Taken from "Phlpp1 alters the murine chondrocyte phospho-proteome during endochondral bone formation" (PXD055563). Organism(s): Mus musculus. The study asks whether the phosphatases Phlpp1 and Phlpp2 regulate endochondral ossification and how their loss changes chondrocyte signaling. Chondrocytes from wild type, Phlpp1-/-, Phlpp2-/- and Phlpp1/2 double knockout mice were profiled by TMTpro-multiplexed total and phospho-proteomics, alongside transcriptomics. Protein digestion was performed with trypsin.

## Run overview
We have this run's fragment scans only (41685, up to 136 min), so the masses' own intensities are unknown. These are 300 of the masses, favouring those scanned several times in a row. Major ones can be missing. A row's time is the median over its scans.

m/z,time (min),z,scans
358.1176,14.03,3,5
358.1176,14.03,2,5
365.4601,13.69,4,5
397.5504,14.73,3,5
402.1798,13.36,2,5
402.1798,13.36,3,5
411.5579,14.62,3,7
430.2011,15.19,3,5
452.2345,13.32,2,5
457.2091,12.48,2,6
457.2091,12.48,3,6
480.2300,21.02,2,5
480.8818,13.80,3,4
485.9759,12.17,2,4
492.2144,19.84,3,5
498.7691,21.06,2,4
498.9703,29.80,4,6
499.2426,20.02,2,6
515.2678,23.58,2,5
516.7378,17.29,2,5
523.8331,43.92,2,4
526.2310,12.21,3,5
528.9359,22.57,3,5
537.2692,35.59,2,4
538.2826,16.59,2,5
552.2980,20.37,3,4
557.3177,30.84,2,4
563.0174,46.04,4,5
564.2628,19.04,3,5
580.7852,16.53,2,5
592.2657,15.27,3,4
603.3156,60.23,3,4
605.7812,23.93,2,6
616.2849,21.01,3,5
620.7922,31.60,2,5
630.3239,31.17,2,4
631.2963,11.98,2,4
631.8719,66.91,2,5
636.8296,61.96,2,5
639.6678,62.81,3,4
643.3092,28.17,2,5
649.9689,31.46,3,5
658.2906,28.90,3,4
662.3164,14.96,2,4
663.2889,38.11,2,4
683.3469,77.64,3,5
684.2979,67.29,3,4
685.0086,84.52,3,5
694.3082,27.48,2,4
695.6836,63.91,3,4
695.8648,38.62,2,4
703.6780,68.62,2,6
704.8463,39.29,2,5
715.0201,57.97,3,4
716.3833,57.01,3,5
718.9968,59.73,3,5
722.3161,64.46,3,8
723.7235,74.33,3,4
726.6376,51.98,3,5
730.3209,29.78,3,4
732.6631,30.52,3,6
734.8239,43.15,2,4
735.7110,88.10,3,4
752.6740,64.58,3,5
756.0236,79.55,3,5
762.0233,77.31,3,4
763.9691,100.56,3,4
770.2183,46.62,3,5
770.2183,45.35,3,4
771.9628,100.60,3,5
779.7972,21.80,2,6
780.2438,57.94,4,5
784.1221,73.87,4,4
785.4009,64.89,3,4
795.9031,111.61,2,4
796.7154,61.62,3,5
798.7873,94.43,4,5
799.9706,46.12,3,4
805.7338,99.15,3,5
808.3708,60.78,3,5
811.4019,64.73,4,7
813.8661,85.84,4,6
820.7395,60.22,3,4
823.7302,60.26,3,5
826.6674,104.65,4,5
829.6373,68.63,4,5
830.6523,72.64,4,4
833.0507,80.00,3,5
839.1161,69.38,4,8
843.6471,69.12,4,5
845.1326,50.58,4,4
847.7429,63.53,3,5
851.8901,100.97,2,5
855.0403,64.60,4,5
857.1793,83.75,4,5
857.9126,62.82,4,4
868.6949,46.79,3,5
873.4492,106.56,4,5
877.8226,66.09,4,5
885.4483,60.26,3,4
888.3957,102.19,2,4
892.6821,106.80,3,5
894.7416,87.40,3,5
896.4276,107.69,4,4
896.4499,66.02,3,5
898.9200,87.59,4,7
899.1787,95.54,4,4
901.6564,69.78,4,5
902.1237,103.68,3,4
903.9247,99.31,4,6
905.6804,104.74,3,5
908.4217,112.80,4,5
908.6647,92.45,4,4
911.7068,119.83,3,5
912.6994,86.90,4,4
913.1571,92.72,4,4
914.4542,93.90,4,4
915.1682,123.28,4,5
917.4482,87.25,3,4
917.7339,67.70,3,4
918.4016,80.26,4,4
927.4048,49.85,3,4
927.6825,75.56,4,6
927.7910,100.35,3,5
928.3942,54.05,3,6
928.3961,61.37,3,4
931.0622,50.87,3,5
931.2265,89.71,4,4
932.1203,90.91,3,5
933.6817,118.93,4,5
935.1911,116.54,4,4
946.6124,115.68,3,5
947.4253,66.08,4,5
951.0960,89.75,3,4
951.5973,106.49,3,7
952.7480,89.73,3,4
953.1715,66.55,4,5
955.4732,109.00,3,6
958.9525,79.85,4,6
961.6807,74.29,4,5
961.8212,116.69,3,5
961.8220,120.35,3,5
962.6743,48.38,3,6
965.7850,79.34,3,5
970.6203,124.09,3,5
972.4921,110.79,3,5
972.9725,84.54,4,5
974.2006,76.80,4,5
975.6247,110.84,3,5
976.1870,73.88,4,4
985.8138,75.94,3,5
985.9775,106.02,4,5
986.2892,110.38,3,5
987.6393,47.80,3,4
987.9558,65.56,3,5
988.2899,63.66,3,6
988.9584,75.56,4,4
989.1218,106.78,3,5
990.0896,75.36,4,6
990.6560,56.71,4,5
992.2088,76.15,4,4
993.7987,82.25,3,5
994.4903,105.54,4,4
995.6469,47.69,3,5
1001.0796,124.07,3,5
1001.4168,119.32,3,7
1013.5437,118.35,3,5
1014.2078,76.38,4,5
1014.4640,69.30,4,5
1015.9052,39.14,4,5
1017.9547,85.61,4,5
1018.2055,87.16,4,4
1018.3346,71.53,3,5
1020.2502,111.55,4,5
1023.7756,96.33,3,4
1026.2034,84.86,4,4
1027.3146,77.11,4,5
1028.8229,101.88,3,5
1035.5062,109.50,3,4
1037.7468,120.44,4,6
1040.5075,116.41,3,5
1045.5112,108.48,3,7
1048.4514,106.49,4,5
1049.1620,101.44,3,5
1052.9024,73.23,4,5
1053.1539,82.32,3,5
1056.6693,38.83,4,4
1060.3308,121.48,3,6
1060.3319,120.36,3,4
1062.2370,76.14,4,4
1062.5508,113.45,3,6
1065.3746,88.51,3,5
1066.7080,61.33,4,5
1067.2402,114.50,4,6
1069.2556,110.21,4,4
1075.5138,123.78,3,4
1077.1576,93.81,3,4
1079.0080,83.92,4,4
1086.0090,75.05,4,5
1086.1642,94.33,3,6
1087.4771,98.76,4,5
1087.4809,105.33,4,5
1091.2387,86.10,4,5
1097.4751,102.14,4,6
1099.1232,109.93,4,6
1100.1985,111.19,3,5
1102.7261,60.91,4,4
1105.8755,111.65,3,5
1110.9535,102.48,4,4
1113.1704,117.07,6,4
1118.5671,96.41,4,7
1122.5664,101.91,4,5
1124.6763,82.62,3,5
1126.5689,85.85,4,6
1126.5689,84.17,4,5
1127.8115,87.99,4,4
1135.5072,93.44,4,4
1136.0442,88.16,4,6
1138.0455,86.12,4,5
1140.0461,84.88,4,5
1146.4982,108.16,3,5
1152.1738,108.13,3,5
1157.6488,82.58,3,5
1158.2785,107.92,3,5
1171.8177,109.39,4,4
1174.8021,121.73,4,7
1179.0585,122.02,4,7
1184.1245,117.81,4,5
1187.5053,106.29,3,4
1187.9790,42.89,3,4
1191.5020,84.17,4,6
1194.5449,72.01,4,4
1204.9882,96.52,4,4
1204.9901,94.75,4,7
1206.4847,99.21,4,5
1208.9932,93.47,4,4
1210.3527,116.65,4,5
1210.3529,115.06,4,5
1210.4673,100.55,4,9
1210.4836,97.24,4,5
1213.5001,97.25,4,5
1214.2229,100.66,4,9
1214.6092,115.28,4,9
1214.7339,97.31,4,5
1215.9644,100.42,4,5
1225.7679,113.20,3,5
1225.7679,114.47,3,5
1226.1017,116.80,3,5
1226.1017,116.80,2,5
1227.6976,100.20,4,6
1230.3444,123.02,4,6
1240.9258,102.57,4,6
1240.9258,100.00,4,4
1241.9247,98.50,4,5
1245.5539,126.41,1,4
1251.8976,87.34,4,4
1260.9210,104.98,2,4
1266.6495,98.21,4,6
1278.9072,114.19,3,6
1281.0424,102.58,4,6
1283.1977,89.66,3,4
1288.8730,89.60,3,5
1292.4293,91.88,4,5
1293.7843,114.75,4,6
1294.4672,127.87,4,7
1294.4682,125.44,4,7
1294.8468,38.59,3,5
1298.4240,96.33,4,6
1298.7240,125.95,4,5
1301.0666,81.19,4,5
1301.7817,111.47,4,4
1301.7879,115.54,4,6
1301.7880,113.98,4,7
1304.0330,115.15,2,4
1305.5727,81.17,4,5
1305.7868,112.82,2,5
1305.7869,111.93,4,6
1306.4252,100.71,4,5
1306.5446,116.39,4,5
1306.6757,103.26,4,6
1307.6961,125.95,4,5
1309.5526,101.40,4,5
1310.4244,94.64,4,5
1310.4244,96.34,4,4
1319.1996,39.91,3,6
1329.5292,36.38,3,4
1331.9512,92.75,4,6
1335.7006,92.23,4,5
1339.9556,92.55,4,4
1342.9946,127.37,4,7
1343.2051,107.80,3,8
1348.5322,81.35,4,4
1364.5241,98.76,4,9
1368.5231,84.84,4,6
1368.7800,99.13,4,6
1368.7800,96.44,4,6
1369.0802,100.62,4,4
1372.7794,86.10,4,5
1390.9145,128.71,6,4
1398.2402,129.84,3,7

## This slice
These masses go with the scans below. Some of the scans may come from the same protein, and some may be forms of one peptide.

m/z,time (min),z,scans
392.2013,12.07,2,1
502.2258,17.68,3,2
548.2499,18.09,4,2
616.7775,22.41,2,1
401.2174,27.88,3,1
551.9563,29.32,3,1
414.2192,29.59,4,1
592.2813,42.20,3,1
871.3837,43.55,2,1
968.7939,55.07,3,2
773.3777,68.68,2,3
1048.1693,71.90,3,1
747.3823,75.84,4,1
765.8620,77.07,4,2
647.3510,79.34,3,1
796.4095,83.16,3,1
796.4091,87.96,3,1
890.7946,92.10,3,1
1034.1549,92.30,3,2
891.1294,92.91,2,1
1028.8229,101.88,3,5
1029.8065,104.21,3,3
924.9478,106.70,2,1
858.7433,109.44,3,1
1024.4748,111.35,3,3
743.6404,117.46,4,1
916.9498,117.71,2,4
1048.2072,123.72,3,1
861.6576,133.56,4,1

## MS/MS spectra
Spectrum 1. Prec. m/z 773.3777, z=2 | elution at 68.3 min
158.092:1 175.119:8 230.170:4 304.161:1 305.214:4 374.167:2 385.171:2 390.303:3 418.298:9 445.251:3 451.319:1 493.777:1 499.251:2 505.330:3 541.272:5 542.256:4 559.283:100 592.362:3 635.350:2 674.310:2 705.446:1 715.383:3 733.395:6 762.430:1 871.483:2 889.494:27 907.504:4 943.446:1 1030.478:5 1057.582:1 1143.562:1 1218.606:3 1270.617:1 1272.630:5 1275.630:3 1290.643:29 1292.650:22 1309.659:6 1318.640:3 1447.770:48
What each peak is: y5 (559.28) | b6-H3PO4 (889.49) | b1 (418.30) | y1 (175.12) | y10-H3PO4 (1030.48) | y5-H2O (541.27) | y5-NH3 (542.26) | tag ion (305.21) | b2 (505.33) | a1 (390.30) | b3 (592.36) | y6 (674.31) | y3-NH3 (374.17) | int. PASE (385.17) | y9-H3PO4 (943.45) | b4 (705.45) | y1-NH3 (158.09) | b8-H3PO4 (1057.58) | y2 (304.16)
Best candidate: [+304.2071]-LSSLS[+79.9663]DPASER
Match confidence: very high
Runners-up: none in contention

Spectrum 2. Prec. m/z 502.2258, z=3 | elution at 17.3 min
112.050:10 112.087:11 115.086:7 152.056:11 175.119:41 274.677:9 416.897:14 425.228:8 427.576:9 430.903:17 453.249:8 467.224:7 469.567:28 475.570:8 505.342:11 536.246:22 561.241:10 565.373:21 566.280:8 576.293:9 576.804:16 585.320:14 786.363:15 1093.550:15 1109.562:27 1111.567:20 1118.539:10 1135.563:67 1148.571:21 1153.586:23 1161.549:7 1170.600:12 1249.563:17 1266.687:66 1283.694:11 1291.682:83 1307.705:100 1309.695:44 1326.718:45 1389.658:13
What each peak is: y1 (175.12) | p-H3PO4+++ (469.57) | y4-H3PO4 (536.25) | R-NH3 immonium (112.09) | b2++ (274.68) | y3 (467.22)
Best candidate: [+304.2071]-SRS[+79.9663]RS[+79.9663]YER
Match confidence: very low
Runners-up: [+304.2071]-S[+79.9663]RSRS[+79.9663]YER (very low)

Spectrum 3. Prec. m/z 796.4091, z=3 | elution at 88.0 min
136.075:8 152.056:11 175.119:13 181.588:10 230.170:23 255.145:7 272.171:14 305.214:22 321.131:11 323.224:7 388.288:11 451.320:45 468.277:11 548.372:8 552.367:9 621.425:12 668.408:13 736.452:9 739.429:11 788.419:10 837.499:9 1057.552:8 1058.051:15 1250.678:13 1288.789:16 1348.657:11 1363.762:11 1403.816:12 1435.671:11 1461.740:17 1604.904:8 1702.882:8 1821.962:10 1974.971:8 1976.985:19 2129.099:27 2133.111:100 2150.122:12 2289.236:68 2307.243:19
What each peak is: tag ion (305.21) | y9 (1288.79) | y2 (272.17) | y1 (175.12) | y6 (668.41) | y10 (1403.82) | b1 (468.28) | y14-H3PO4 (1821.96) | Y immonium (136.08) | y2-NH3 (255.15)
Best candidate: [+304.2071]-YS[+79.9663]FSDDTK[+304.2071]SPLSVPR
Match confidence: low
Runners-up: [+304.2071]-YSFS[+79.9663]DDTK[+304.2071]SPLSVPR (very low)

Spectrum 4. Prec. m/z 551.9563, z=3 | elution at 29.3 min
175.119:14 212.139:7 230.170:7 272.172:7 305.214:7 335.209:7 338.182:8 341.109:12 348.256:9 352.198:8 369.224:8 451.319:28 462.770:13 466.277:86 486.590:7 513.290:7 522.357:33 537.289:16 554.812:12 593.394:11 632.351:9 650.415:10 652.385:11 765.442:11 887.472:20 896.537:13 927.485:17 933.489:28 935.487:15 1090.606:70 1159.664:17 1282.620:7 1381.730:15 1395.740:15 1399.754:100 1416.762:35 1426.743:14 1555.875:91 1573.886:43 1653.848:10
What each peak is: y4 (466.28) | b8-H3PO4 (1090.61) | y9-H3PO4 (887.47) | y1 (175.12) | b6++ (462.77) | b3-NH3 (652.39) | p (1653.85) | y6-H3PO4 (632.35) | a1 (348.26) | y3-NH3 (352.20) | y3 (369.22) | b3++ (335.21) | y2 (272.17) | tag ion (305.21)
Best candidate: [+304.2071]-AHRPSAPS[+79.9663]PPPR
Match confidence: very high
Runners-up: none in contention

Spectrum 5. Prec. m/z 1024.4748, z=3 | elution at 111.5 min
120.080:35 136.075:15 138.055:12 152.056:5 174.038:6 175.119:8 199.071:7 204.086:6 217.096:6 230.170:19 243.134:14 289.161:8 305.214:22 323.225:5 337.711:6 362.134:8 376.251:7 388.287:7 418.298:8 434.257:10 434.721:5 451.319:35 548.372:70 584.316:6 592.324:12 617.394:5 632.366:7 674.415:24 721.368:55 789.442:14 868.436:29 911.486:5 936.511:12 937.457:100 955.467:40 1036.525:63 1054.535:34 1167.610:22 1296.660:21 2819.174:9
What each peak is: b6-H2O (937.46) | y2 (548.37) | b7-H2O (1036.53) | b4 (721.37) | b6 (955.47) | F immonium (120.08) | y1 (451.32) | b7 (1054.54) | b5 (868.44) | y4-H3PO4 (674.42) | tag ion (305.21) | b8 (1167.61) | b9 (1296.66) | Y immonium (136.08) | int. LE (243.13) | b3 (592.32) | b1 (434.26) | y4-H3PO4++ (337.71) | y3-H3PO4 (617.39)
Best candidate: [+304.2071]-ESAEFSVLEYSEMGSSFNGS[+79.9663]PK[+304.2071] as its M+1 isotope
Match confidence: moderate
Runners-up: [+304.2071]-ESAEFSVLEYS[+79.9663]EMGSSFN[+0.9840]GSPK[+304.2071] (very low)

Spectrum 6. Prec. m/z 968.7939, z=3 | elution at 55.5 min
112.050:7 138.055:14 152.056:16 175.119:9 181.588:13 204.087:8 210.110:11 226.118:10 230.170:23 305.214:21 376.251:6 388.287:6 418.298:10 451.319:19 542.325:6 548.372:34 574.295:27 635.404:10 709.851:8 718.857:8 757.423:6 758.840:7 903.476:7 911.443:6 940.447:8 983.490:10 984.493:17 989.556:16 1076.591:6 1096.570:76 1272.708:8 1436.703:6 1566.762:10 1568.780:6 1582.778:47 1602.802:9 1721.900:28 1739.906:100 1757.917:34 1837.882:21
What each peak is: b8-H3PO4 (1096.57) | y2 (548.37) | tag ion (305.21) | y1 (451.32) | y6 (989.56) | y3 (635.40) | y9 (1272.71) | y7 (1076.59) | b1 (376.25)
Best candidate: [+304.2071]-ASSSYRGT[+79.9663]PSSS[+79.9663]PVSPQESPK[+304.2071]
Match confidence: very low
Runners-up: [+304.2071]-ASS[+79.9663]SYRGTPSSS[+79.9663]PVSPQESPK[+304.2071] (very low); [+304.2071]-AS[+79.9663]SSYRGTPSSS[+79.9663]PVSPQESPK[+304.2071] (very low); [+304.2071]-ASSS[+79.9663]YRGTPSSS[+79.9663]PVSPQESPK[+304.2071] (very low)

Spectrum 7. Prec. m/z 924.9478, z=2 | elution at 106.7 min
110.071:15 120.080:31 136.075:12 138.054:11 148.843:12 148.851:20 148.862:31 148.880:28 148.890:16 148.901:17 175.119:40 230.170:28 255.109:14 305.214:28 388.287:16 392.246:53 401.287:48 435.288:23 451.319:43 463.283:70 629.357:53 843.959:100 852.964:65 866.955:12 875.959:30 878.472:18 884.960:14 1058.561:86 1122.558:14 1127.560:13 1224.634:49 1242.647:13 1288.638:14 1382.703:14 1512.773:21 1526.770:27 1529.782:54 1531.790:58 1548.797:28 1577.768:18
What each peak is: y9-CH4SO (1058.56) | b2 (463.28) | b1 (392.25) | b4-H3PO4 (629.36) | y3 (401.29) | y1 (175.12) | F immonium (120.08) | p-H3PO4++ (875.96) | tag ion (305.21) | a2 (435.29) | y7 (878.47) | y11-H3PO4 (1288.64) | y9 (1122.56)
Best candidate: [+304.2071]-SAPS[+79.9663]PM[+15.9949]NFTDLLR
Match confidence: very high
Runners-up: none in contention

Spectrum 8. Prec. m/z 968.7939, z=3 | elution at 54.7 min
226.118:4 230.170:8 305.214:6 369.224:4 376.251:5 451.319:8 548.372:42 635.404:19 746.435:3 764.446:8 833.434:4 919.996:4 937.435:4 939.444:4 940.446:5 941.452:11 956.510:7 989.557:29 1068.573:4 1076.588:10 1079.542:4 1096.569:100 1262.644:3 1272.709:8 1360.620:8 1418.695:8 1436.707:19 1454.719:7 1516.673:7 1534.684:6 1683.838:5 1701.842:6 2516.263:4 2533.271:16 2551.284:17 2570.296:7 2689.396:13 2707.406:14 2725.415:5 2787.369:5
What each peak is: b8-H3PO4 (1096.57) | y2 (548.37) | y6 (989.56) | y3 (635.40) | y7 (1076.59) | y1 (451.32) | b10-H2O (1360.62) | y4 (764.45) | y9 (1272.71) | b6 (956.51) | b12-H3PO4 (1534.68) | tag ion (305.21) | b1 (376.25) | int. PQ (226.12) | y4-H2O (746.44)
Best candidate: [+304.2071]-ASSSYRGT[+79.9663]PSSS[+79.9663]PVSPQESPK[+304.2071]
Match confidence: low
Runners-up: [+304.2071]-ASSSYRGT[+79.9663]PS[+79.9663]SSPVSPQESPK[+304.2071] (very low); [+304.2071]-ASSSYRGT[+79.9663]PSS[+79.9663]SPVSPQESPK[+304.2071] (very low); [+304.2071]-ASSSYRGTPS[+79.9663]SS[+79.9663]PVSPQESPK[+304.2071] (very low)

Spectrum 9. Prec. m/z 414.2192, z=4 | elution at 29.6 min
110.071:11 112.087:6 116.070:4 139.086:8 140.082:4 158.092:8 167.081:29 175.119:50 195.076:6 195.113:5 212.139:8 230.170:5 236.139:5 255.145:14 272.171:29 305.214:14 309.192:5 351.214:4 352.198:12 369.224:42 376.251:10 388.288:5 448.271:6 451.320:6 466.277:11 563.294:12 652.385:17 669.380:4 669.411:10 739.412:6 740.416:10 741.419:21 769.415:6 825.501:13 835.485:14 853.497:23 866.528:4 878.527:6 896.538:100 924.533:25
Same neutral mass as scan 4, in a different charge state and at about the same time. Shared peaks include that scan's y1, y2, y3 and y4.
What each peak is: a6 (896.54) | y1 (175.12) | y3 (369.22) | y2 (272.17) | b6 (924.53) | b5 (853.50) | b3-NH3 (652.39) | y2-NH3 (255.15) | b5-H2O (835.49) | tag ion (305.21) | a5 (825.50) | y3-NH3 (352.20) | y4 (466.28) | H immonium (110.07) | b3 (669.41) | b1 (376.25) | y1-NH3 (158.09) | R-NH3 immonium (112.09) | int. PP (195.11) | y3-H2O (351.21)
Best candidate: [+304.2071]-AHRPSAPS[+79.9663]PPPR
Match confidence: very high
Runners-up: none in contention

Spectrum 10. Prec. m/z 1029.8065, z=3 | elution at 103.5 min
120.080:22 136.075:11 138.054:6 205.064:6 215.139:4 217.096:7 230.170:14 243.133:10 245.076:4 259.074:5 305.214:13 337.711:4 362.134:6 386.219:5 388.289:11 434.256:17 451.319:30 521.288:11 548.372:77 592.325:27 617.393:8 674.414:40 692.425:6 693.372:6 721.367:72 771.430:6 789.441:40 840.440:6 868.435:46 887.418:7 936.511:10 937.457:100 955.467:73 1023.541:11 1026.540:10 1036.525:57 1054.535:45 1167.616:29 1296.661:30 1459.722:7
What each peak is: b6-H2O (937.46) | y2 (548.37) | b6 (955.47) | b4 (721.37) | b7-H2O (1036.53) | b5 (868.44) | b7 (1054.54) | y4-H2O (674.41) | y5-H2O (789.44) | y1 (451.32) | b9 (1296.66) | b8 (1167.62) | b3 (592.33) | F immonium (120.08) | b1 (434.26) | tag ion (305.21) | y7-H2O (1023.54) | b2 (521.29) | Y immonium (136.08) | y6-H2O (936.51) | int. LE (243.13) | a7 (1026.54) | y3-H2O (617.39) | b10 (1459.72) | a5 (840.44) | a4 (693.37) | y4 (692.43) | int. M[+15.9949]G (205.06) | y4-H2O++ (337.71) | int. LE-CO (215.14)
Best candidate: [+304.2071]-ESAEFSVLEYSEM[+15.9949]GS[+79.9663]SFN[+0.9840]GSPK[+304.2071]
Match confidence: moderate
Runners-up: [+304.2071]-ESAEFSVLEYSEM[+15.9949]GSSFNGS[+79.9663]PK[+304.2071] as its M+1 isotope (very low)

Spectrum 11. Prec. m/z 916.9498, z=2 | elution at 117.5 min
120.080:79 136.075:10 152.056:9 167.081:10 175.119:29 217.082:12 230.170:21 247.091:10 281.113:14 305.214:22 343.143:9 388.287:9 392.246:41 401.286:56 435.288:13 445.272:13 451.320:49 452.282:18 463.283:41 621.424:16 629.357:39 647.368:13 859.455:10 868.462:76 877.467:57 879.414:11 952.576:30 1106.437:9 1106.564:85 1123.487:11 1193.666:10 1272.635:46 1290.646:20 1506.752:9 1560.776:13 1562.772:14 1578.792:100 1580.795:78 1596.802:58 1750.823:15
Relative to scan 7, this peptide measures about 16.00 Da lighter. Recurring here: scan 7's b1, b2, y1 and y3. Moved by the same mass: that scan's y9 to 1106.56.
What each peak is: y9 (1106.56) | F immonium (120.08) | y3 (401.29) | y11-H3PO4 (1272.64) | b1 (392.25) | b2 (463.28) | b4-H3PO4 (629.36) | y1 (175.12) | tag ion (305.21) | b2-H2O (445.27) | a2 (435.29) | int. PMN (343.14)
Best candidate: [+304.2071]-SAPS[+79.9663]PMNFTDLLR
Match confidence: high
Runners-up: none in contention

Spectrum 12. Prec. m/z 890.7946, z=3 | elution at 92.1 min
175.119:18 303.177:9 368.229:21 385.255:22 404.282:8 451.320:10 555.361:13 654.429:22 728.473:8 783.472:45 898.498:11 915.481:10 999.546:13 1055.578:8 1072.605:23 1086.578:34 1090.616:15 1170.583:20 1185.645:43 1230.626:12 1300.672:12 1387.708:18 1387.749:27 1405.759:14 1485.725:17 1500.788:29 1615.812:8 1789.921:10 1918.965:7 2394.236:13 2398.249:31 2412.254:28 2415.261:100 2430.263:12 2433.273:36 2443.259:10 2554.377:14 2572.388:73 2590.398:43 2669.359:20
What each peak is: y7 (783.47) | y11 (1185.65) | y10 (1086.58) | y14 (1500.79) | b10-H3PO4 (1387.75) | b7-H3PO4 (1072.61) | y6 (654.43) | y3 (385.26) | y3-NH3 (368.23) | b7 (1170.58) | y13 (1387.71) | y1 (175.12) | b10 (1485.73) | y9 (999.55) | y5 (555.36) | y12 (1300.67) | y8 (898.50) | b14-H3PO4 (1789.92) | b4-H3PO4 (728.47) | b1 (404.28) | y15 (1615.81) | b15-H3PO4 (1918.97)
Best candidate: [+304.2071]-VVRS[+79.9663]TQDLSDVSTDEVGIPLR
Match confidence: high
Runners-up: [+304.2071]-VVRST[+79.9663]QDLSDVSTDEVGIPLR (very low)

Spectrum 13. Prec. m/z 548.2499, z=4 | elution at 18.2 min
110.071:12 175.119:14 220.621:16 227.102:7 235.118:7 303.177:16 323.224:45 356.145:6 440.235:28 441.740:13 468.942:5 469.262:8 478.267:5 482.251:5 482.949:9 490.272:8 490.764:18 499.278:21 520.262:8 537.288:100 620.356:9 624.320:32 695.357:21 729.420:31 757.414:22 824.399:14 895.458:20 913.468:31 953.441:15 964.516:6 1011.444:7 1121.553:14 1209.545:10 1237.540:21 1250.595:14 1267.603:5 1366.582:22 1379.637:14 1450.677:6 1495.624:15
What each peak is: y4 (537.29) | y5 (624.32) | b6-H3PO4 (913.47) | a4 (729.42) | y3 (440.24) | b4 (757.41) | b9 (1366.58) | y6 (695.36) | b8 (1237.54) | y3++ (220.62) | y2 (303.18) | b10 (1495.62) | y8 (953.44) | y1 (175.12) | y7 (824.40) | H immonium (110.07) | a8 (1209.55) | b3 (620.36) | y4-NH3 (520.26) | b6 (1011.44) | int. PE (227.10) | int. PH (235.12) | int. PEE (356.15)
Best candidate: [+304.2071]-VSEHSS[+79.9663]PEEEASPHQR
Match confidence: moderate
Runners-up: [+304.2071]-VSEHS[+79.9663]SPEEEASPHQR (very low)

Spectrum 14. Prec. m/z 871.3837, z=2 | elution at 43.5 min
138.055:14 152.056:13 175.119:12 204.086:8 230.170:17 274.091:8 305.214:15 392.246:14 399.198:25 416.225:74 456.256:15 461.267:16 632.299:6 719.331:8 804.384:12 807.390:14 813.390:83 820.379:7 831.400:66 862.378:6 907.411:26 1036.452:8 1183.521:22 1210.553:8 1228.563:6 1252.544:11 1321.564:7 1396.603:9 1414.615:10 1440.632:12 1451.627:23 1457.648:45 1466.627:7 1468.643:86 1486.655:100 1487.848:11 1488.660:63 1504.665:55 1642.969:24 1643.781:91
What each peak is: y4 (416.23) | y9 (907.41) | y4-NH3 (399.20) | y11 (1183.52) | b2-H3PO4 (461.27) | tag ion (305.21) | b1 (392.25) | y1 (175.12) | y12-H3PO4 (1252.54) | y7 (719.33) | y10 (1036.45) | y8 (820.38) | p-H2O++ (862.38) | b9-H3PO4 (1228.56) | y6 (632.30)
Best candidate: [+304.2071]-SS[+79.9663]FESTSSEPSGR
Match confidence: very high
Runners-up: none in contention

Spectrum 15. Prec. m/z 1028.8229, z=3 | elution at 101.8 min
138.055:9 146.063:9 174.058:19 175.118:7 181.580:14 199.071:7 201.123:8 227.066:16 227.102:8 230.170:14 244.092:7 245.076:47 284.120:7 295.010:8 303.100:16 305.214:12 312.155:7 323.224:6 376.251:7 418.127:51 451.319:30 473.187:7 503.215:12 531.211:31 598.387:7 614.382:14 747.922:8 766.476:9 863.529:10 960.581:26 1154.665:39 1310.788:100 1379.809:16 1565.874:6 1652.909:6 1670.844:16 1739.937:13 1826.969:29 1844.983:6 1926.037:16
What each peak is: y9 (1310.79) | b3 (418.13) | int. ED (245.08) | b4 (531.21) | y1 (451.32) | y15-H3PO4 (1826.97) | y6 (960.58) | b1 (174.06) | y16-H3PO4 (1926.04) | b2 (303.10) | y10-H3PO4 (1379.81) | int. ED-H2O (227.07) | y14-H3PO4 (1739.94) | tag ion (305.21) | a4 (503.22) | y5 (863.53) | y4 (766.48) | a1 (146.06) | int. SL (201.12) | y11-H3PO4++ (747.92) | y2 (598.39) | int. DQ (244.09) | int. EDID (473.19) | y13-H3PO4 (1652.91) | y12-H3PO4 (1565.87)
Best candidate: [+42.0106]-MEDIDQSSLVSSSADS[+79.9663]PPRPPPAFK[+304.2071]
Match confidence: very high
Runners-up: none in contention

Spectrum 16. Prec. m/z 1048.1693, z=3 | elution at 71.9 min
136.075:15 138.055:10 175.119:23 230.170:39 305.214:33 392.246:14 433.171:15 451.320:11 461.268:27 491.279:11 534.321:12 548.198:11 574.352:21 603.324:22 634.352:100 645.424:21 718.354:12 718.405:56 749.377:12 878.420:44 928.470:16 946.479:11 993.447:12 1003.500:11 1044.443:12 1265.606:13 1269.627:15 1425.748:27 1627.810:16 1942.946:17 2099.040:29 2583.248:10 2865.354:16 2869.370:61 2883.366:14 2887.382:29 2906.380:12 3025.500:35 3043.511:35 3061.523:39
What each peak is: y6 (634.35) | y8 (878.42) | tag ion (305.21) | y17 (2099.04) | y10 (1425.75) | b2-H3PO4 (461.27) | y1 (175.12) | b3-H3PO4 (574.35) | y15 (1942.95) | y14++ (928.47) | y12 (1627.81) | b1 (392.25) | y7 (749.38) | y9 (993.45) | b6-H3PO4 (946.48) | b7-H3PO4 (1003.50)
Best candidate: [+304.2071]-SS[+79.9663]IQEDGVSEVSDK[+304.2071]DEDSLASTR
Match confidence: high
Runners-up: none in contention

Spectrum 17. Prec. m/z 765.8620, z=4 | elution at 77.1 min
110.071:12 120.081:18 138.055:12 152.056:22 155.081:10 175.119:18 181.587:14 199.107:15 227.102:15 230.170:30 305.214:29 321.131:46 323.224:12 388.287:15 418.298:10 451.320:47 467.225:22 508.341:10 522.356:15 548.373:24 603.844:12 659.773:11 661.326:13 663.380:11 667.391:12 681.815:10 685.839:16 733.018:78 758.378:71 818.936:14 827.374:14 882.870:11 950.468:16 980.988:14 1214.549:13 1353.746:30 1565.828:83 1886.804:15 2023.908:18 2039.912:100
What each peak is: b11 (1565.83) | y7 (758.38) | b9 (1353.75) | tag ion (305.21) | F immonium (120.08) | y1 (175.12) | b12++ (818.94) | y6 (661.33) | b8++ (603.84) | b1 (418.30)
Best candidate: [+304.2071]-IVERPYSGFPDAS[+79.9663]SEGPEPTQGEAR
Match confidence: low
Runners-up: [+304.2071]-IVERPYSGFPDASS[+79.9663]EGPEPTQGEAR (low)

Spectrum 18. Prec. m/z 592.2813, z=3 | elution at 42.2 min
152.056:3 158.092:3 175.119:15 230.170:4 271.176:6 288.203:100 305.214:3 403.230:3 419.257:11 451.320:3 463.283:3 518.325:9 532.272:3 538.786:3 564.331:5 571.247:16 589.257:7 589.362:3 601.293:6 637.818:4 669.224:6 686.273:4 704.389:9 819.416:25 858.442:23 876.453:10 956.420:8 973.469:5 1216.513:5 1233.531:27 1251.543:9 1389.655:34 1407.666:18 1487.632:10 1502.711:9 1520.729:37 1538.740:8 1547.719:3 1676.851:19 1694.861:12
What each peak is: y2 (288.20) | b10-H3PO4 (1389.66) | b5 (819.42) | y7-H3PO4 (858.44) | y1 (175.12) | b1 (419.26) | b10 (1487.63) | b2 (518.33) | b4 (704.39) | y7 (956.42) | y5-H3PO4 (601.29) | y2-NH3 (271.18) | y8-H3PO4 (973.47) | b9-H3PO4++ (637.82) | y1-NH3 (158.09) | b3 (589.36) | b7++ (538.79) | y3 (403.23) | tag ion (305.21) | y4 (532.27)
Best candidate: [+304.2071]-NVADDTRS[+79.9663]EDLR
Match confidence: very high
Runners-up: none in contention

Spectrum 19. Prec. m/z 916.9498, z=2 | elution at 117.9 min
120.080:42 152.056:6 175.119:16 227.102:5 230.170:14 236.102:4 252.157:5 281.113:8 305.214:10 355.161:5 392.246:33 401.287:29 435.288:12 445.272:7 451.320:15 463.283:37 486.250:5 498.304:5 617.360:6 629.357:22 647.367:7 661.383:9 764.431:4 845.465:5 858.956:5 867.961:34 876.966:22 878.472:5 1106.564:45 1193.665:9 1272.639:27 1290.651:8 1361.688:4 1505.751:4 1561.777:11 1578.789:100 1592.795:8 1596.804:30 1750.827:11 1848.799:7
The same precursor as scan 11 and at about the same time. Shared peaks include that scan's b1, b2, y1, y3 and y9.
What each peak is: y9 (1106.56) | F immonium (120.08) | b2 (463.28) | p-H3PO4++ (867.96) | b1 (392.25) | y3 (401.29) | y11-H3PO4 (1272.64) | b4-H3PO4 (629.36) | y1 (175.12) | a2 (435.29) | tag ion (305.21) | b2-H2O (445.27) | y5 (617.36) | y4-H2O (498.30) | y7 (878.47) | y6 (764.43)
Best candidate: [+304.2071]-SAPS[+79.9663]PMNFTDLLR
Match confidence: very high
Runners-up: none in contention

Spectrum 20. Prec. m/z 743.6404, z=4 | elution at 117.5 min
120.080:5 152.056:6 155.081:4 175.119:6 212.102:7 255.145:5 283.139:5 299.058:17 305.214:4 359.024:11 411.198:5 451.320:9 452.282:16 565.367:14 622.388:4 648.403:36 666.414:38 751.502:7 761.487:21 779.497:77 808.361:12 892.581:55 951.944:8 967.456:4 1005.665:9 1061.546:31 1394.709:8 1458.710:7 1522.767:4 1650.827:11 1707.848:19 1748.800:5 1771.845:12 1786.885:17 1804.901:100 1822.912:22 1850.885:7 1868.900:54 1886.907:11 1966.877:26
What each peak is: b4 (779.50) | b5 (892.58) | y19-H3PO4 (1868.90) | b3 (666.41) | b3-H2O (648.40) | y19 (1966.88) | b4-H2O (761.49) | b1 (452.28) | b2 (565.37) | y7 (808.36) | y18-H3PO4 (1771.85) | b6 (1005.67) | a4 (751.50) | y14-H3PO4 (1458.71) | int. PGG (212.10) | y1 (175.12) | y17-CH4SO (1748.80) | int. PGGA (283.14) | int. PGGAQ (411.20) | F immonium (120.08) | tag ion (305.21) | int. PG (155.08)
Best candidate: [+304.2071]-FITLLLPGGAQTAVRPGS[+79.9663]PSTSNM[+15.9949]R
Match confidence: moderate
Runners-up: [+304.2071]-FITLLLPGGAQT[+79.9663]AVRPGSPSTSNM[+15.9949]R (very low)

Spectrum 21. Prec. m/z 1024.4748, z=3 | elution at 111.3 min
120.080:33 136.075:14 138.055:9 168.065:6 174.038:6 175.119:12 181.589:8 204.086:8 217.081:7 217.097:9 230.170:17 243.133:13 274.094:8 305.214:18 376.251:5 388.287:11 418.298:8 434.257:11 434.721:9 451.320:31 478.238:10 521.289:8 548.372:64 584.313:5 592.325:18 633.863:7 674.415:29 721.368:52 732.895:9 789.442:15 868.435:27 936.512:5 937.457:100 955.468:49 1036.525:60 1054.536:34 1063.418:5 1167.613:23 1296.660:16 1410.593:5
What each peak is: b6-H2O (937.46) | y2 (548.37) | b7-H2O (1036.53) | b4 (721.37) | b6 (955.47) | b7 (1054.54) | F immonium (120.08) | y1 (451.32) | y4-H3PO4 (674.42) | b5 (868.44) | b8 (1167.61) | b3 (592.33) | tag ion (305.21) | b9 (1296.66) | Y immonium (136.08) | int. LE (243.13) | b1 (434.26) | b2 (521.29) | int. SE (217.08)
Best candidate: [+304.2071]-ESAEFSVLEYSEMGSSFNGS[+79.9663]PK[+304.2071] as its M+1 isotope
Match confidence: low
Runners-up: [+304.2071]-ESAEFSVLEY[+79.9663]SEMGSSFN[+0.9840]GSPK[+304.2071] (very low); [+304.2071]-ESAEFSVLEYSEMGSS[+79.9663]FNGSPK[+304.2071] as its M+1 isotope (very low); [+304.2071]-ESAEFSVLEYSEMGS[+79.9663]SFNGSPK[+304.2071] as its M+1 isotope (very low)

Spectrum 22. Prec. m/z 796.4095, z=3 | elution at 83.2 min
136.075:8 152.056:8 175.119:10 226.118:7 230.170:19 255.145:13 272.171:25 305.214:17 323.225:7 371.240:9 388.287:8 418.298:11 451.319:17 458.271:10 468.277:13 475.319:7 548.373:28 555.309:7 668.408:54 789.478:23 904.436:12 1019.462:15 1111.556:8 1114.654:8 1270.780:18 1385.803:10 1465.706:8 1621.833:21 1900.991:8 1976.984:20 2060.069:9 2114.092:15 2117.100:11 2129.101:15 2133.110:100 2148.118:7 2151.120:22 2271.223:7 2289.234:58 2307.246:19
What each peak is: y6 (668.41) | y2 (272.17) | b9-H3PO4 (1621.83) | y9-H3PO4 (1270.78) | tag ion (305.21) | b6 (1019.46) | b1 (468.28) | y2-NH3 (255.15) | b5 (904.44) | y4 (458.27) | y1 (175.12) | y10-H3PO4 (1385.80) | y3 (371.24) | Y immonium (136.08) | b2 (555.31)
Best candidate: [+304.2071]-YSFSDDTK[+304.2071]S[+79.9663]PLSVPR
Match confidence: high
Runners-up: none in contention

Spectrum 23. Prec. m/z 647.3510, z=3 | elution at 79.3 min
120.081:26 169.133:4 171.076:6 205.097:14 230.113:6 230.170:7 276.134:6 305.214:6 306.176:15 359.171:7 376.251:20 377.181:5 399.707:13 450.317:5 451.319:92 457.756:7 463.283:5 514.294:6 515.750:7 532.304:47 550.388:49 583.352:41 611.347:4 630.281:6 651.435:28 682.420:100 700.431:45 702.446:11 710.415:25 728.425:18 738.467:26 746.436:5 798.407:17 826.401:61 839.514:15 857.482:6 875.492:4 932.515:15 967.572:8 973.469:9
What each peak is: y1 (451.32) | b5 (826.40) | y2 (550.39) | b3-H3PO4 (532.30) | y3 (651.44) | y4 (738.47) | F immonium (120.08) | b1 (376.25) | b5-H3PO4 (728.43) | a5 (798.41) | b7-H3PO4 (932.52) | y5 (839.51) | int. FG (205.10) | b6 (973.47) | y7 (967.57) | int. FGA (276.13) | int. GAT (230.11) | b3 (630.28) | tag ion (305.21) | int. FGAT (377.18) | b2 (463.28) | b6-H3PO4 (875.49)
Best candidate: [+304.2071]-ASS[+79.9663]PVFGATSTVK[+304.2071]
Match confidence: very high
Runners-up: none in contention

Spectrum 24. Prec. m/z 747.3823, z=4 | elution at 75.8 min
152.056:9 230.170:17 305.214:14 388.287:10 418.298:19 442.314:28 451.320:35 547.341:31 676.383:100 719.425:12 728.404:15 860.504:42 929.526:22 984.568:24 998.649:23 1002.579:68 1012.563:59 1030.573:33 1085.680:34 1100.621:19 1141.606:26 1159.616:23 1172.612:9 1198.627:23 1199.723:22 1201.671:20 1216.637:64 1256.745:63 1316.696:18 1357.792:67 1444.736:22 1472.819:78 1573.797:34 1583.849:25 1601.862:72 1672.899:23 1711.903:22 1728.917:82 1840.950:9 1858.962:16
What each peak is: b3 (676.38) | y8 (1472.82) | y9 (1601.86) | y7 (1357.79) | b9-H3PO4 (1216.64) | y6 (1256.75) | b5 (860.50) | y1 (451.32) | y4 (1085.68) | b7-H3PO4 (1030.57) | b2 (547.34) | y2++ (442.31) | y9-H2O (1583.85) | y10 (1672.90) | b8-H3PO4 (1159.62) | y3 (998.65) | b6-H3PO4 (929.53) | y11-H2O (1711.90) | y5 (1199.72) | b1 (418.30) | y12 (1858.96) | y8-NH3++ (728.40) | tag ion (305.21) | y12-H2O (1840.95)
Best candidate: [+304.2071]-LEEALS[+79.9663]TEGAEDTGNSDK[+304.2071]K[+304.2071]
Match confidence: moderate
Runners-up: [+304.2071]-LEEALST[+79.9663]EGAEDTGNSDK[+304.2071]K[+304.2071] (very low)

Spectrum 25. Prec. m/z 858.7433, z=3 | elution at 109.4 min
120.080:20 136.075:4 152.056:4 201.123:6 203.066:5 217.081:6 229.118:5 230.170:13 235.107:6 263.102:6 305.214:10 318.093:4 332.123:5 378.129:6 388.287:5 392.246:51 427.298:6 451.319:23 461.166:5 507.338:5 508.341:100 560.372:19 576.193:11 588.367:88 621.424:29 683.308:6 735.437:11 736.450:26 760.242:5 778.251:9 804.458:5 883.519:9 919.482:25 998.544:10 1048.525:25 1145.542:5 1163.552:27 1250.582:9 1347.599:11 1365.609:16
What each peak is: y2 (508.34) | b3 (588.37) | b1 (392.25) | y3 (621.42) | b8-H3PO4 (1163.55) | y4 (736.45) | b6-H3PO4 (919.48) | b7-H3PO4 (1048.53) | y1 (451.32) | F immonium (120.08) | a3 (560.37) | b10-H3PO4 (1365.61) | b4 (735.44) | tag ion (305.21) | y6 (998.54) | y5 (883.52) | b9-H3PO4 (1250.58) | int. DF (263.10) | int. DL-CO (201.12) | int. DFD (378.13) | int. DF-CO (235.11) | b5-H3PO4 (804.46) | int. DL (229.12) | int. DS (203.07) | int. DSD (318.09)
Best candidate: [+304.2071]-SPVFS[+79.9663]DEDSDLDFDIGK[+304.2071]
Match confidence: very high
Runners-up: none in contention

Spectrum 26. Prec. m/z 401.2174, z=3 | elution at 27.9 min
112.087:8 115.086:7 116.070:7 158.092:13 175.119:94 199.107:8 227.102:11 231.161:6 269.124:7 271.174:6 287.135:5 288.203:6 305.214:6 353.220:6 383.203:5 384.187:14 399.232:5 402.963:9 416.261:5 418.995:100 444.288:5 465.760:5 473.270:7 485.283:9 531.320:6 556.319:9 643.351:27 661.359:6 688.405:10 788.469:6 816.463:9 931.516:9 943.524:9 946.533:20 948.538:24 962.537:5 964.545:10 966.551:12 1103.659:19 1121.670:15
What each peak is: y1 (175.12) | y6-H3PO4 (643.35) | y1-NH3 (158.09) | b4-H3PO4 (688.41) | y5-H3PO4 (556.32) | b5-H3PO4 (816.46) | y4-H3PO4 (485.28) | R-NH3 immonium (112.09) | tag ion (305.21) | b2-NH3 (531.32) | b1++ (231.16) | y2-NH3 (271.17) | y2 (288.20) | y3 (416.26) | y3-NH3 (399.23)
Best candidate: [+304.2071]-RSAS[+79.9663]QLR
Match confidence: moderate
Runners-up: none in contention

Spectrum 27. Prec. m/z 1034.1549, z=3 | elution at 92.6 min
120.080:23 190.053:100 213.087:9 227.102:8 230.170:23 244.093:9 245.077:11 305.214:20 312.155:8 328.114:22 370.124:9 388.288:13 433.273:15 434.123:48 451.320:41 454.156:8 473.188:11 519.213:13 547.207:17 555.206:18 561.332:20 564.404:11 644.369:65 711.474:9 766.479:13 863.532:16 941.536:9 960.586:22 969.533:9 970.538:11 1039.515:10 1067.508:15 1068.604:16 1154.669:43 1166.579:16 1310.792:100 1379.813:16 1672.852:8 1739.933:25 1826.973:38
Against scan 15, this peptide measures about 16.00 Da heavier. The peaks in common include scan 15's y1, y4, y5, y6 and y9. Shifted by that mass: scan 15's b1 to 190.05, b3 to 434.12, b4 to 547.21.
What each peak is: y9 (1310.79) | b1 (190.05) | b3 (434.12) | y1 (451.32) | y15-H3PO4 (1826.97) | y14-H3PO4 (1739.93) | F immonium (120.08) | y6 (960.59) | tag ion (305.21) | b4 (547.21) | y5 (863.53) | y10-H3PO4 (1379.81) | y4 (766.48) | a4 (519.21) | int. ED (245.08) | int. EDID (473.19) | b3-CH4SO (370.12) | int. DQ (244.09)
Best candidate: [+42.0106]-M[+15.9949]EDIDQSSLVSSSADS[+79.9663]PPRPPPAFK[+304.2071]
Match confidence: moderate
Runners-up: none in contention

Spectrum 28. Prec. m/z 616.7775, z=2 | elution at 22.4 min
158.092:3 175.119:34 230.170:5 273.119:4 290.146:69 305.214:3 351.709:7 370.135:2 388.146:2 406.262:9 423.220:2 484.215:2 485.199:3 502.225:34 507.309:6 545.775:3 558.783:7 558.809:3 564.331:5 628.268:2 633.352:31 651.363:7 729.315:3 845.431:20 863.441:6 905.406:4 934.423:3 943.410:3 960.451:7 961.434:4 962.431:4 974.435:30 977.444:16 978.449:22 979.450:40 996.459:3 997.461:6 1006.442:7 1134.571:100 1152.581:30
What each peak is: y2 (290.15) | y1 (175.12) | y4 (502.23) | b4-H3PO4 (633.35) | b6-H3PO4 (845.43) | b1 (406.26) | b7-H3PO4 (960.45) | b2 (507.31) | b3 (564.33) | y2-NH3 (273.12) | y7-H3PO4 (729.32) | tag ion (305.21) | y4-NH3 (485.20) | b6 (943.41) | y1-NH3 (158.09) | y4-H2O (484.22) | y6-H3PO4 (628.27) | y3-NH3 (388.15)
Best candidate: [+304.2071]-TTGS[+79.9663]PDDR
Match confidence: very high
Runners-up: none in contention

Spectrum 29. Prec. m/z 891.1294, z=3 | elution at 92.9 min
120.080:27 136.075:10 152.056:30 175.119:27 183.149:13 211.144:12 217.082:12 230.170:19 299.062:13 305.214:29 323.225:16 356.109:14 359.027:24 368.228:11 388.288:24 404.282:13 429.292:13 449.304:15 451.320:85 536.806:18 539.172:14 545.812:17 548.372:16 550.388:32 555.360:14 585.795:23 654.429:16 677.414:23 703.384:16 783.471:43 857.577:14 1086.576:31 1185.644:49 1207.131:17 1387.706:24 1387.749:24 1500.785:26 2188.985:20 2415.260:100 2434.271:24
What each peak is: y11 (1185.64) | y7 (783.47) | y10 (1086.58) | tag ion (305.21) | y1 (175.12) | y14 (1500.79) | b10-H3PO4 (1387.75) | y13 (1387.71) | b7++ (585.80) | b7-H3PO4++ (536.81) | y6 (654.43) | y5 (555.36) | b1 (404.28) | y3-NH3 (368.23)
Best candidate: [+304.2071]-VVRS[+79.9663]TQDLSDVSTDEVGIPLR as its M+1 isotope
Match confidence: low
Runners-up: [+304.2071]-VVRST[+79.9663]QDLSDVSTDEVGIPLR as its M+1 isotope (very low)

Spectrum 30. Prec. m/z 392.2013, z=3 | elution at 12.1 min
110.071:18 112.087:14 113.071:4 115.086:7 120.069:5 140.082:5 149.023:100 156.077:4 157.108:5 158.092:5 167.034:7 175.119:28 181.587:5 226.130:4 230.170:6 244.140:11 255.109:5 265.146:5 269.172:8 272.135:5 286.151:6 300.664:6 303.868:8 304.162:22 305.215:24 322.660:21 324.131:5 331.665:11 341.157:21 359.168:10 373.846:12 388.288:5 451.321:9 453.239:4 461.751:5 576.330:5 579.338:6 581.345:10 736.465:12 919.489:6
What each peak is: nothing assigned
Best candidate: no peptide assigned

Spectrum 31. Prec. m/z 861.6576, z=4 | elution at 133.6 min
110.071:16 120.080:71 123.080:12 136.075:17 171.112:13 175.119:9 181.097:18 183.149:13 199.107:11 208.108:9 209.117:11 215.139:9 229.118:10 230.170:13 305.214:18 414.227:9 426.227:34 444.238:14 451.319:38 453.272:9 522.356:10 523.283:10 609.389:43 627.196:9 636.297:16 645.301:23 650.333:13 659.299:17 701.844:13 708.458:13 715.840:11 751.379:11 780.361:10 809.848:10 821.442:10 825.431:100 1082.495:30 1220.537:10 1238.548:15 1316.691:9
What each peak is: F immonium (120.08) | y3 (609.39) | y1 (451.32) | b7-H3PO4 (1082.50) | tag ion (305.21) | y4 (708.46) | b3 (650.33) | b4 (751.38) | y2 (522.36) | int. PIEI (453.27)
Best candidate: [+304.2071]-ESETFS[+79.9663]DSS[+79.9663]PIEIIDEFPTFVSAK[+304.2071]
Match confidence: low
Runners-up: [+304.2071]-ESETFSDS[+79.9663]S[+79.9663]PIEIIDEFPTFVSAK[+304.2071] (very low); [+304.2071]-ESETFS[+79.9663]DS[+79.9663]SPIEIIDEFPTFVSAK[+304.2071] (very low)

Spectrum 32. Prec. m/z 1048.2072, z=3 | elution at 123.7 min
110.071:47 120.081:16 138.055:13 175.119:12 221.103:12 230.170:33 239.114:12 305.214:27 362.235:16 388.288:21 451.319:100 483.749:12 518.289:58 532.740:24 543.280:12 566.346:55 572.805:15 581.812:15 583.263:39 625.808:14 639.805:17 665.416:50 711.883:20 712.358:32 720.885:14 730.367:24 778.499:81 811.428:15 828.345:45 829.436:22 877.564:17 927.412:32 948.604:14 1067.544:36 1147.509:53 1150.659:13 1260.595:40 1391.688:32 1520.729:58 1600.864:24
What each peak is: y1 (451.32) | y4 (778.50) | b11 (1520.73) | b3-H3PO4 (518.29) | y2 (566.35) | b8-H2O (1147.51) | y3 (665.42) | H immonium (110.07) | b5 (828.35) | b9-H2O (1260.60) | b8++ (583.26) | b8-H3PO4 (1067.54) | b6 (927.41) | b10 (1391.69) | tag ion (305.21) | b5-H3PO4 (730.37) | b7++ (532.74) | b6-H3PO4 (829.44) | b11-H3PO4++ (711.88) | y5 (877.56) | b9++ (639.81) | b1 (362.24) | y6 (948.60) | y8 (1150.66) | int. HT-H2O (221.10) | b7-H3PO4++ (483.75) | int. HT (239.11)
Best candidate: [+304.2071]-GSS[+79.9663]PDVHTLLEITEESDAVLVDK[+304.2071]
Match confidence: high
Runners-up: [+304.2071]-GS[+79.9663]SPDVHTLLEITEESDAVLVDK[+304.2071] (very low)

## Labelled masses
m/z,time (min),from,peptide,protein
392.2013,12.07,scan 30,unlabelled,-
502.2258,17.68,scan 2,[+304.2071]-SRS[+79.9663]RS[+79.9663]YER (only a guess),"Srsf10, if the peptide is right"
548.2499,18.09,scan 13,[+304.2071]-VSEHSS[+79.9663]PEEEASPHQR (site uncertain),Ppp1r1b
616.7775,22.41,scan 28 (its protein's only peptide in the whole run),[+304.2071]-TTGS[+79.9663]PDDR,Ccm2 (rests on one peptide)
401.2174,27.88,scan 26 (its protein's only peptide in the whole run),[+304.2071]-RSAS[+79.9663]QLR (uncertain),"R3hcc1l, if the peptide is right (rests on one peptide)"
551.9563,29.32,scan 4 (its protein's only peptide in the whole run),[+304.2071]-AHRPSAPS[+79.9663]PPPR,Lysmd2 (rests on one peptide)
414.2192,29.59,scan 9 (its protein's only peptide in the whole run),[+304.2071]-AHRPSAPS[+79.9663]PPPR,Lysmd2 (rests on one peptide)
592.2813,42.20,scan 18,[+304.2071]-NVADDTRS[+79.9663]EDLR,Srsf10
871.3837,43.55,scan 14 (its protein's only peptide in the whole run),[+304.2071]-SS[+79.9663]FESTSSEPSGR,Mgmt (rests on one peptide)
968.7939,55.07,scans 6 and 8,[+304.2071]-ASSSYRGT[+79.9663]PSSS[+79.9663]PVSPQESPK[+304.2071] (site uncertain),Sorbs1
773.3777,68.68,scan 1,[+304.2071]-LSSLS[+79.9663]DPASER,a variant or close relative of Sorbs1
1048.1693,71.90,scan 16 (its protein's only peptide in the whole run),[+304.2071]-SS[+79.9663]IQEDGVSEVSDK[+304.2071]DEDSLASTR,Trmt10c (rests on one peptide)
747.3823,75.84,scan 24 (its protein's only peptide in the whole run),[+304.2071]-LEEALS[+79.9663]TEGAEDTGNSDK[+304.2071]K[+304.2071] (site uncertain),Ppm1g (rests on one peptide)
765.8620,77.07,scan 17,[+304.2071]-IVERPYSGFPDAS[+79.9663]SEGPEPTQGEAR (site uncertain),Cavin1
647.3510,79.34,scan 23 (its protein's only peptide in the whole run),[+304.2071]-ASS[+79.9663]PVFGATSTVK[+304.2071],Rbbp8 (rests on one peptide)
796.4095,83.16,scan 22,[+304.2071]-YSFSDDTK[+304.2071]S[+79.9663]PLSVPR,Sorbs1
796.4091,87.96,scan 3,[+304.2071]-YS[+79.9663]FSDDTK[+304.2071]SPLSVPR (site uncertain),Sorbs1
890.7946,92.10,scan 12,[+304.2071]-VVRS[+79.9663]TQDLSDVSTDEVGIPLR (site uncertain),a variant or close relative of Sorbs1
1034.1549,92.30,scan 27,[+42.0106]-M[+15.9949]EDIDQSSLVSSSADS[+79.9663]PPRPPPAFK[+304.2071] (uncertain),"Rtn4, if the peptide is right"
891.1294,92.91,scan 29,[+304.2071]-VVRS[+79.9663]TQDLSDVSTDEVGIPLR as its M+1 isotope (site uncertain),a variant or close relative of Sorbs1
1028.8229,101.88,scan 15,[+42.0106]-MEDIDQSSLVSSSADS[+79.9663]PPRPPPAFK[+304.2071],Rtn4
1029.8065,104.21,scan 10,[+304.2071]-ESAEFSVLEYSEM[+15.9949]GS[+79.9663]SFN[+0.9840]GSPK[+304.2071] (modification uncertain),Rtn4
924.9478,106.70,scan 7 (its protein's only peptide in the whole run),[+304.2071]-SAPS[+79.9663]PM[+15.9949]NFTDLLR,Spty2d1 (rests on one peptide)
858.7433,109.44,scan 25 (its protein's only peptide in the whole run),[+304.2071]-SPVFS[+79.9663]DEDSDLDFDIGK[+304.2071],Mphosph10 (rests on one peptide)
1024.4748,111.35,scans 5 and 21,[+304.2071]-ESAEFSVLEYSEMGSSFNGS[+79.9663]PK[+304.2071] as its M+1 isotope (modification uncertain),Rtn4
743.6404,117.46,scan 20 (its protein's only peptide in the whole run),[+304.2071]-FITLLLPGGAQTAVRPGS[+79.9663]PSTSNM[+15.9949]R (site uncertain),Trrap (rests on one peptide)
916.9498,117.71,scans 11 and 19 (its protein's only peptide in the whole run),[+304.2071]-SAPS[+79.9663]PMNFTDLLR,Spty2d1 (rests on one peptide)
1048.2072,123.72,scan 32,[+304.2071]-GSS[+79.9663]PDVHTLLEITEESDAVLVDK[+304.2071] (site uncertain),Cavin1
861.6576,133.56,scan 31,[+304.2071]-ESETFS[+79.9663]DSS[+79.9663]PIEIIDEFPTFVSAK[+304.2071] (site uncertain),Rtn4

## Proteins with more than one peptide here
- Scans 1, 3, 8, 12, 22 and 29: 4 peptides of Sorbin and SH3 domain-containing protein 1 (Sorbs1, Q62417) or of its close relatives. Scan 6 may belong here too.
- Scans 5, 10, 15, 21 and 31: 3 peptides of Reticulon-4 (Rtn4, Q99P72). These scans cover residues 1-25, 272-293 and 831-854 of its 1162 residues. Scan 27 may belong here too.
- Scans 17 and 32: 2 peptides of Caveolae-associated protein 1 (Cavin1, O54724). These scans cover residues 8-32 and 366-388 of its 392 residues.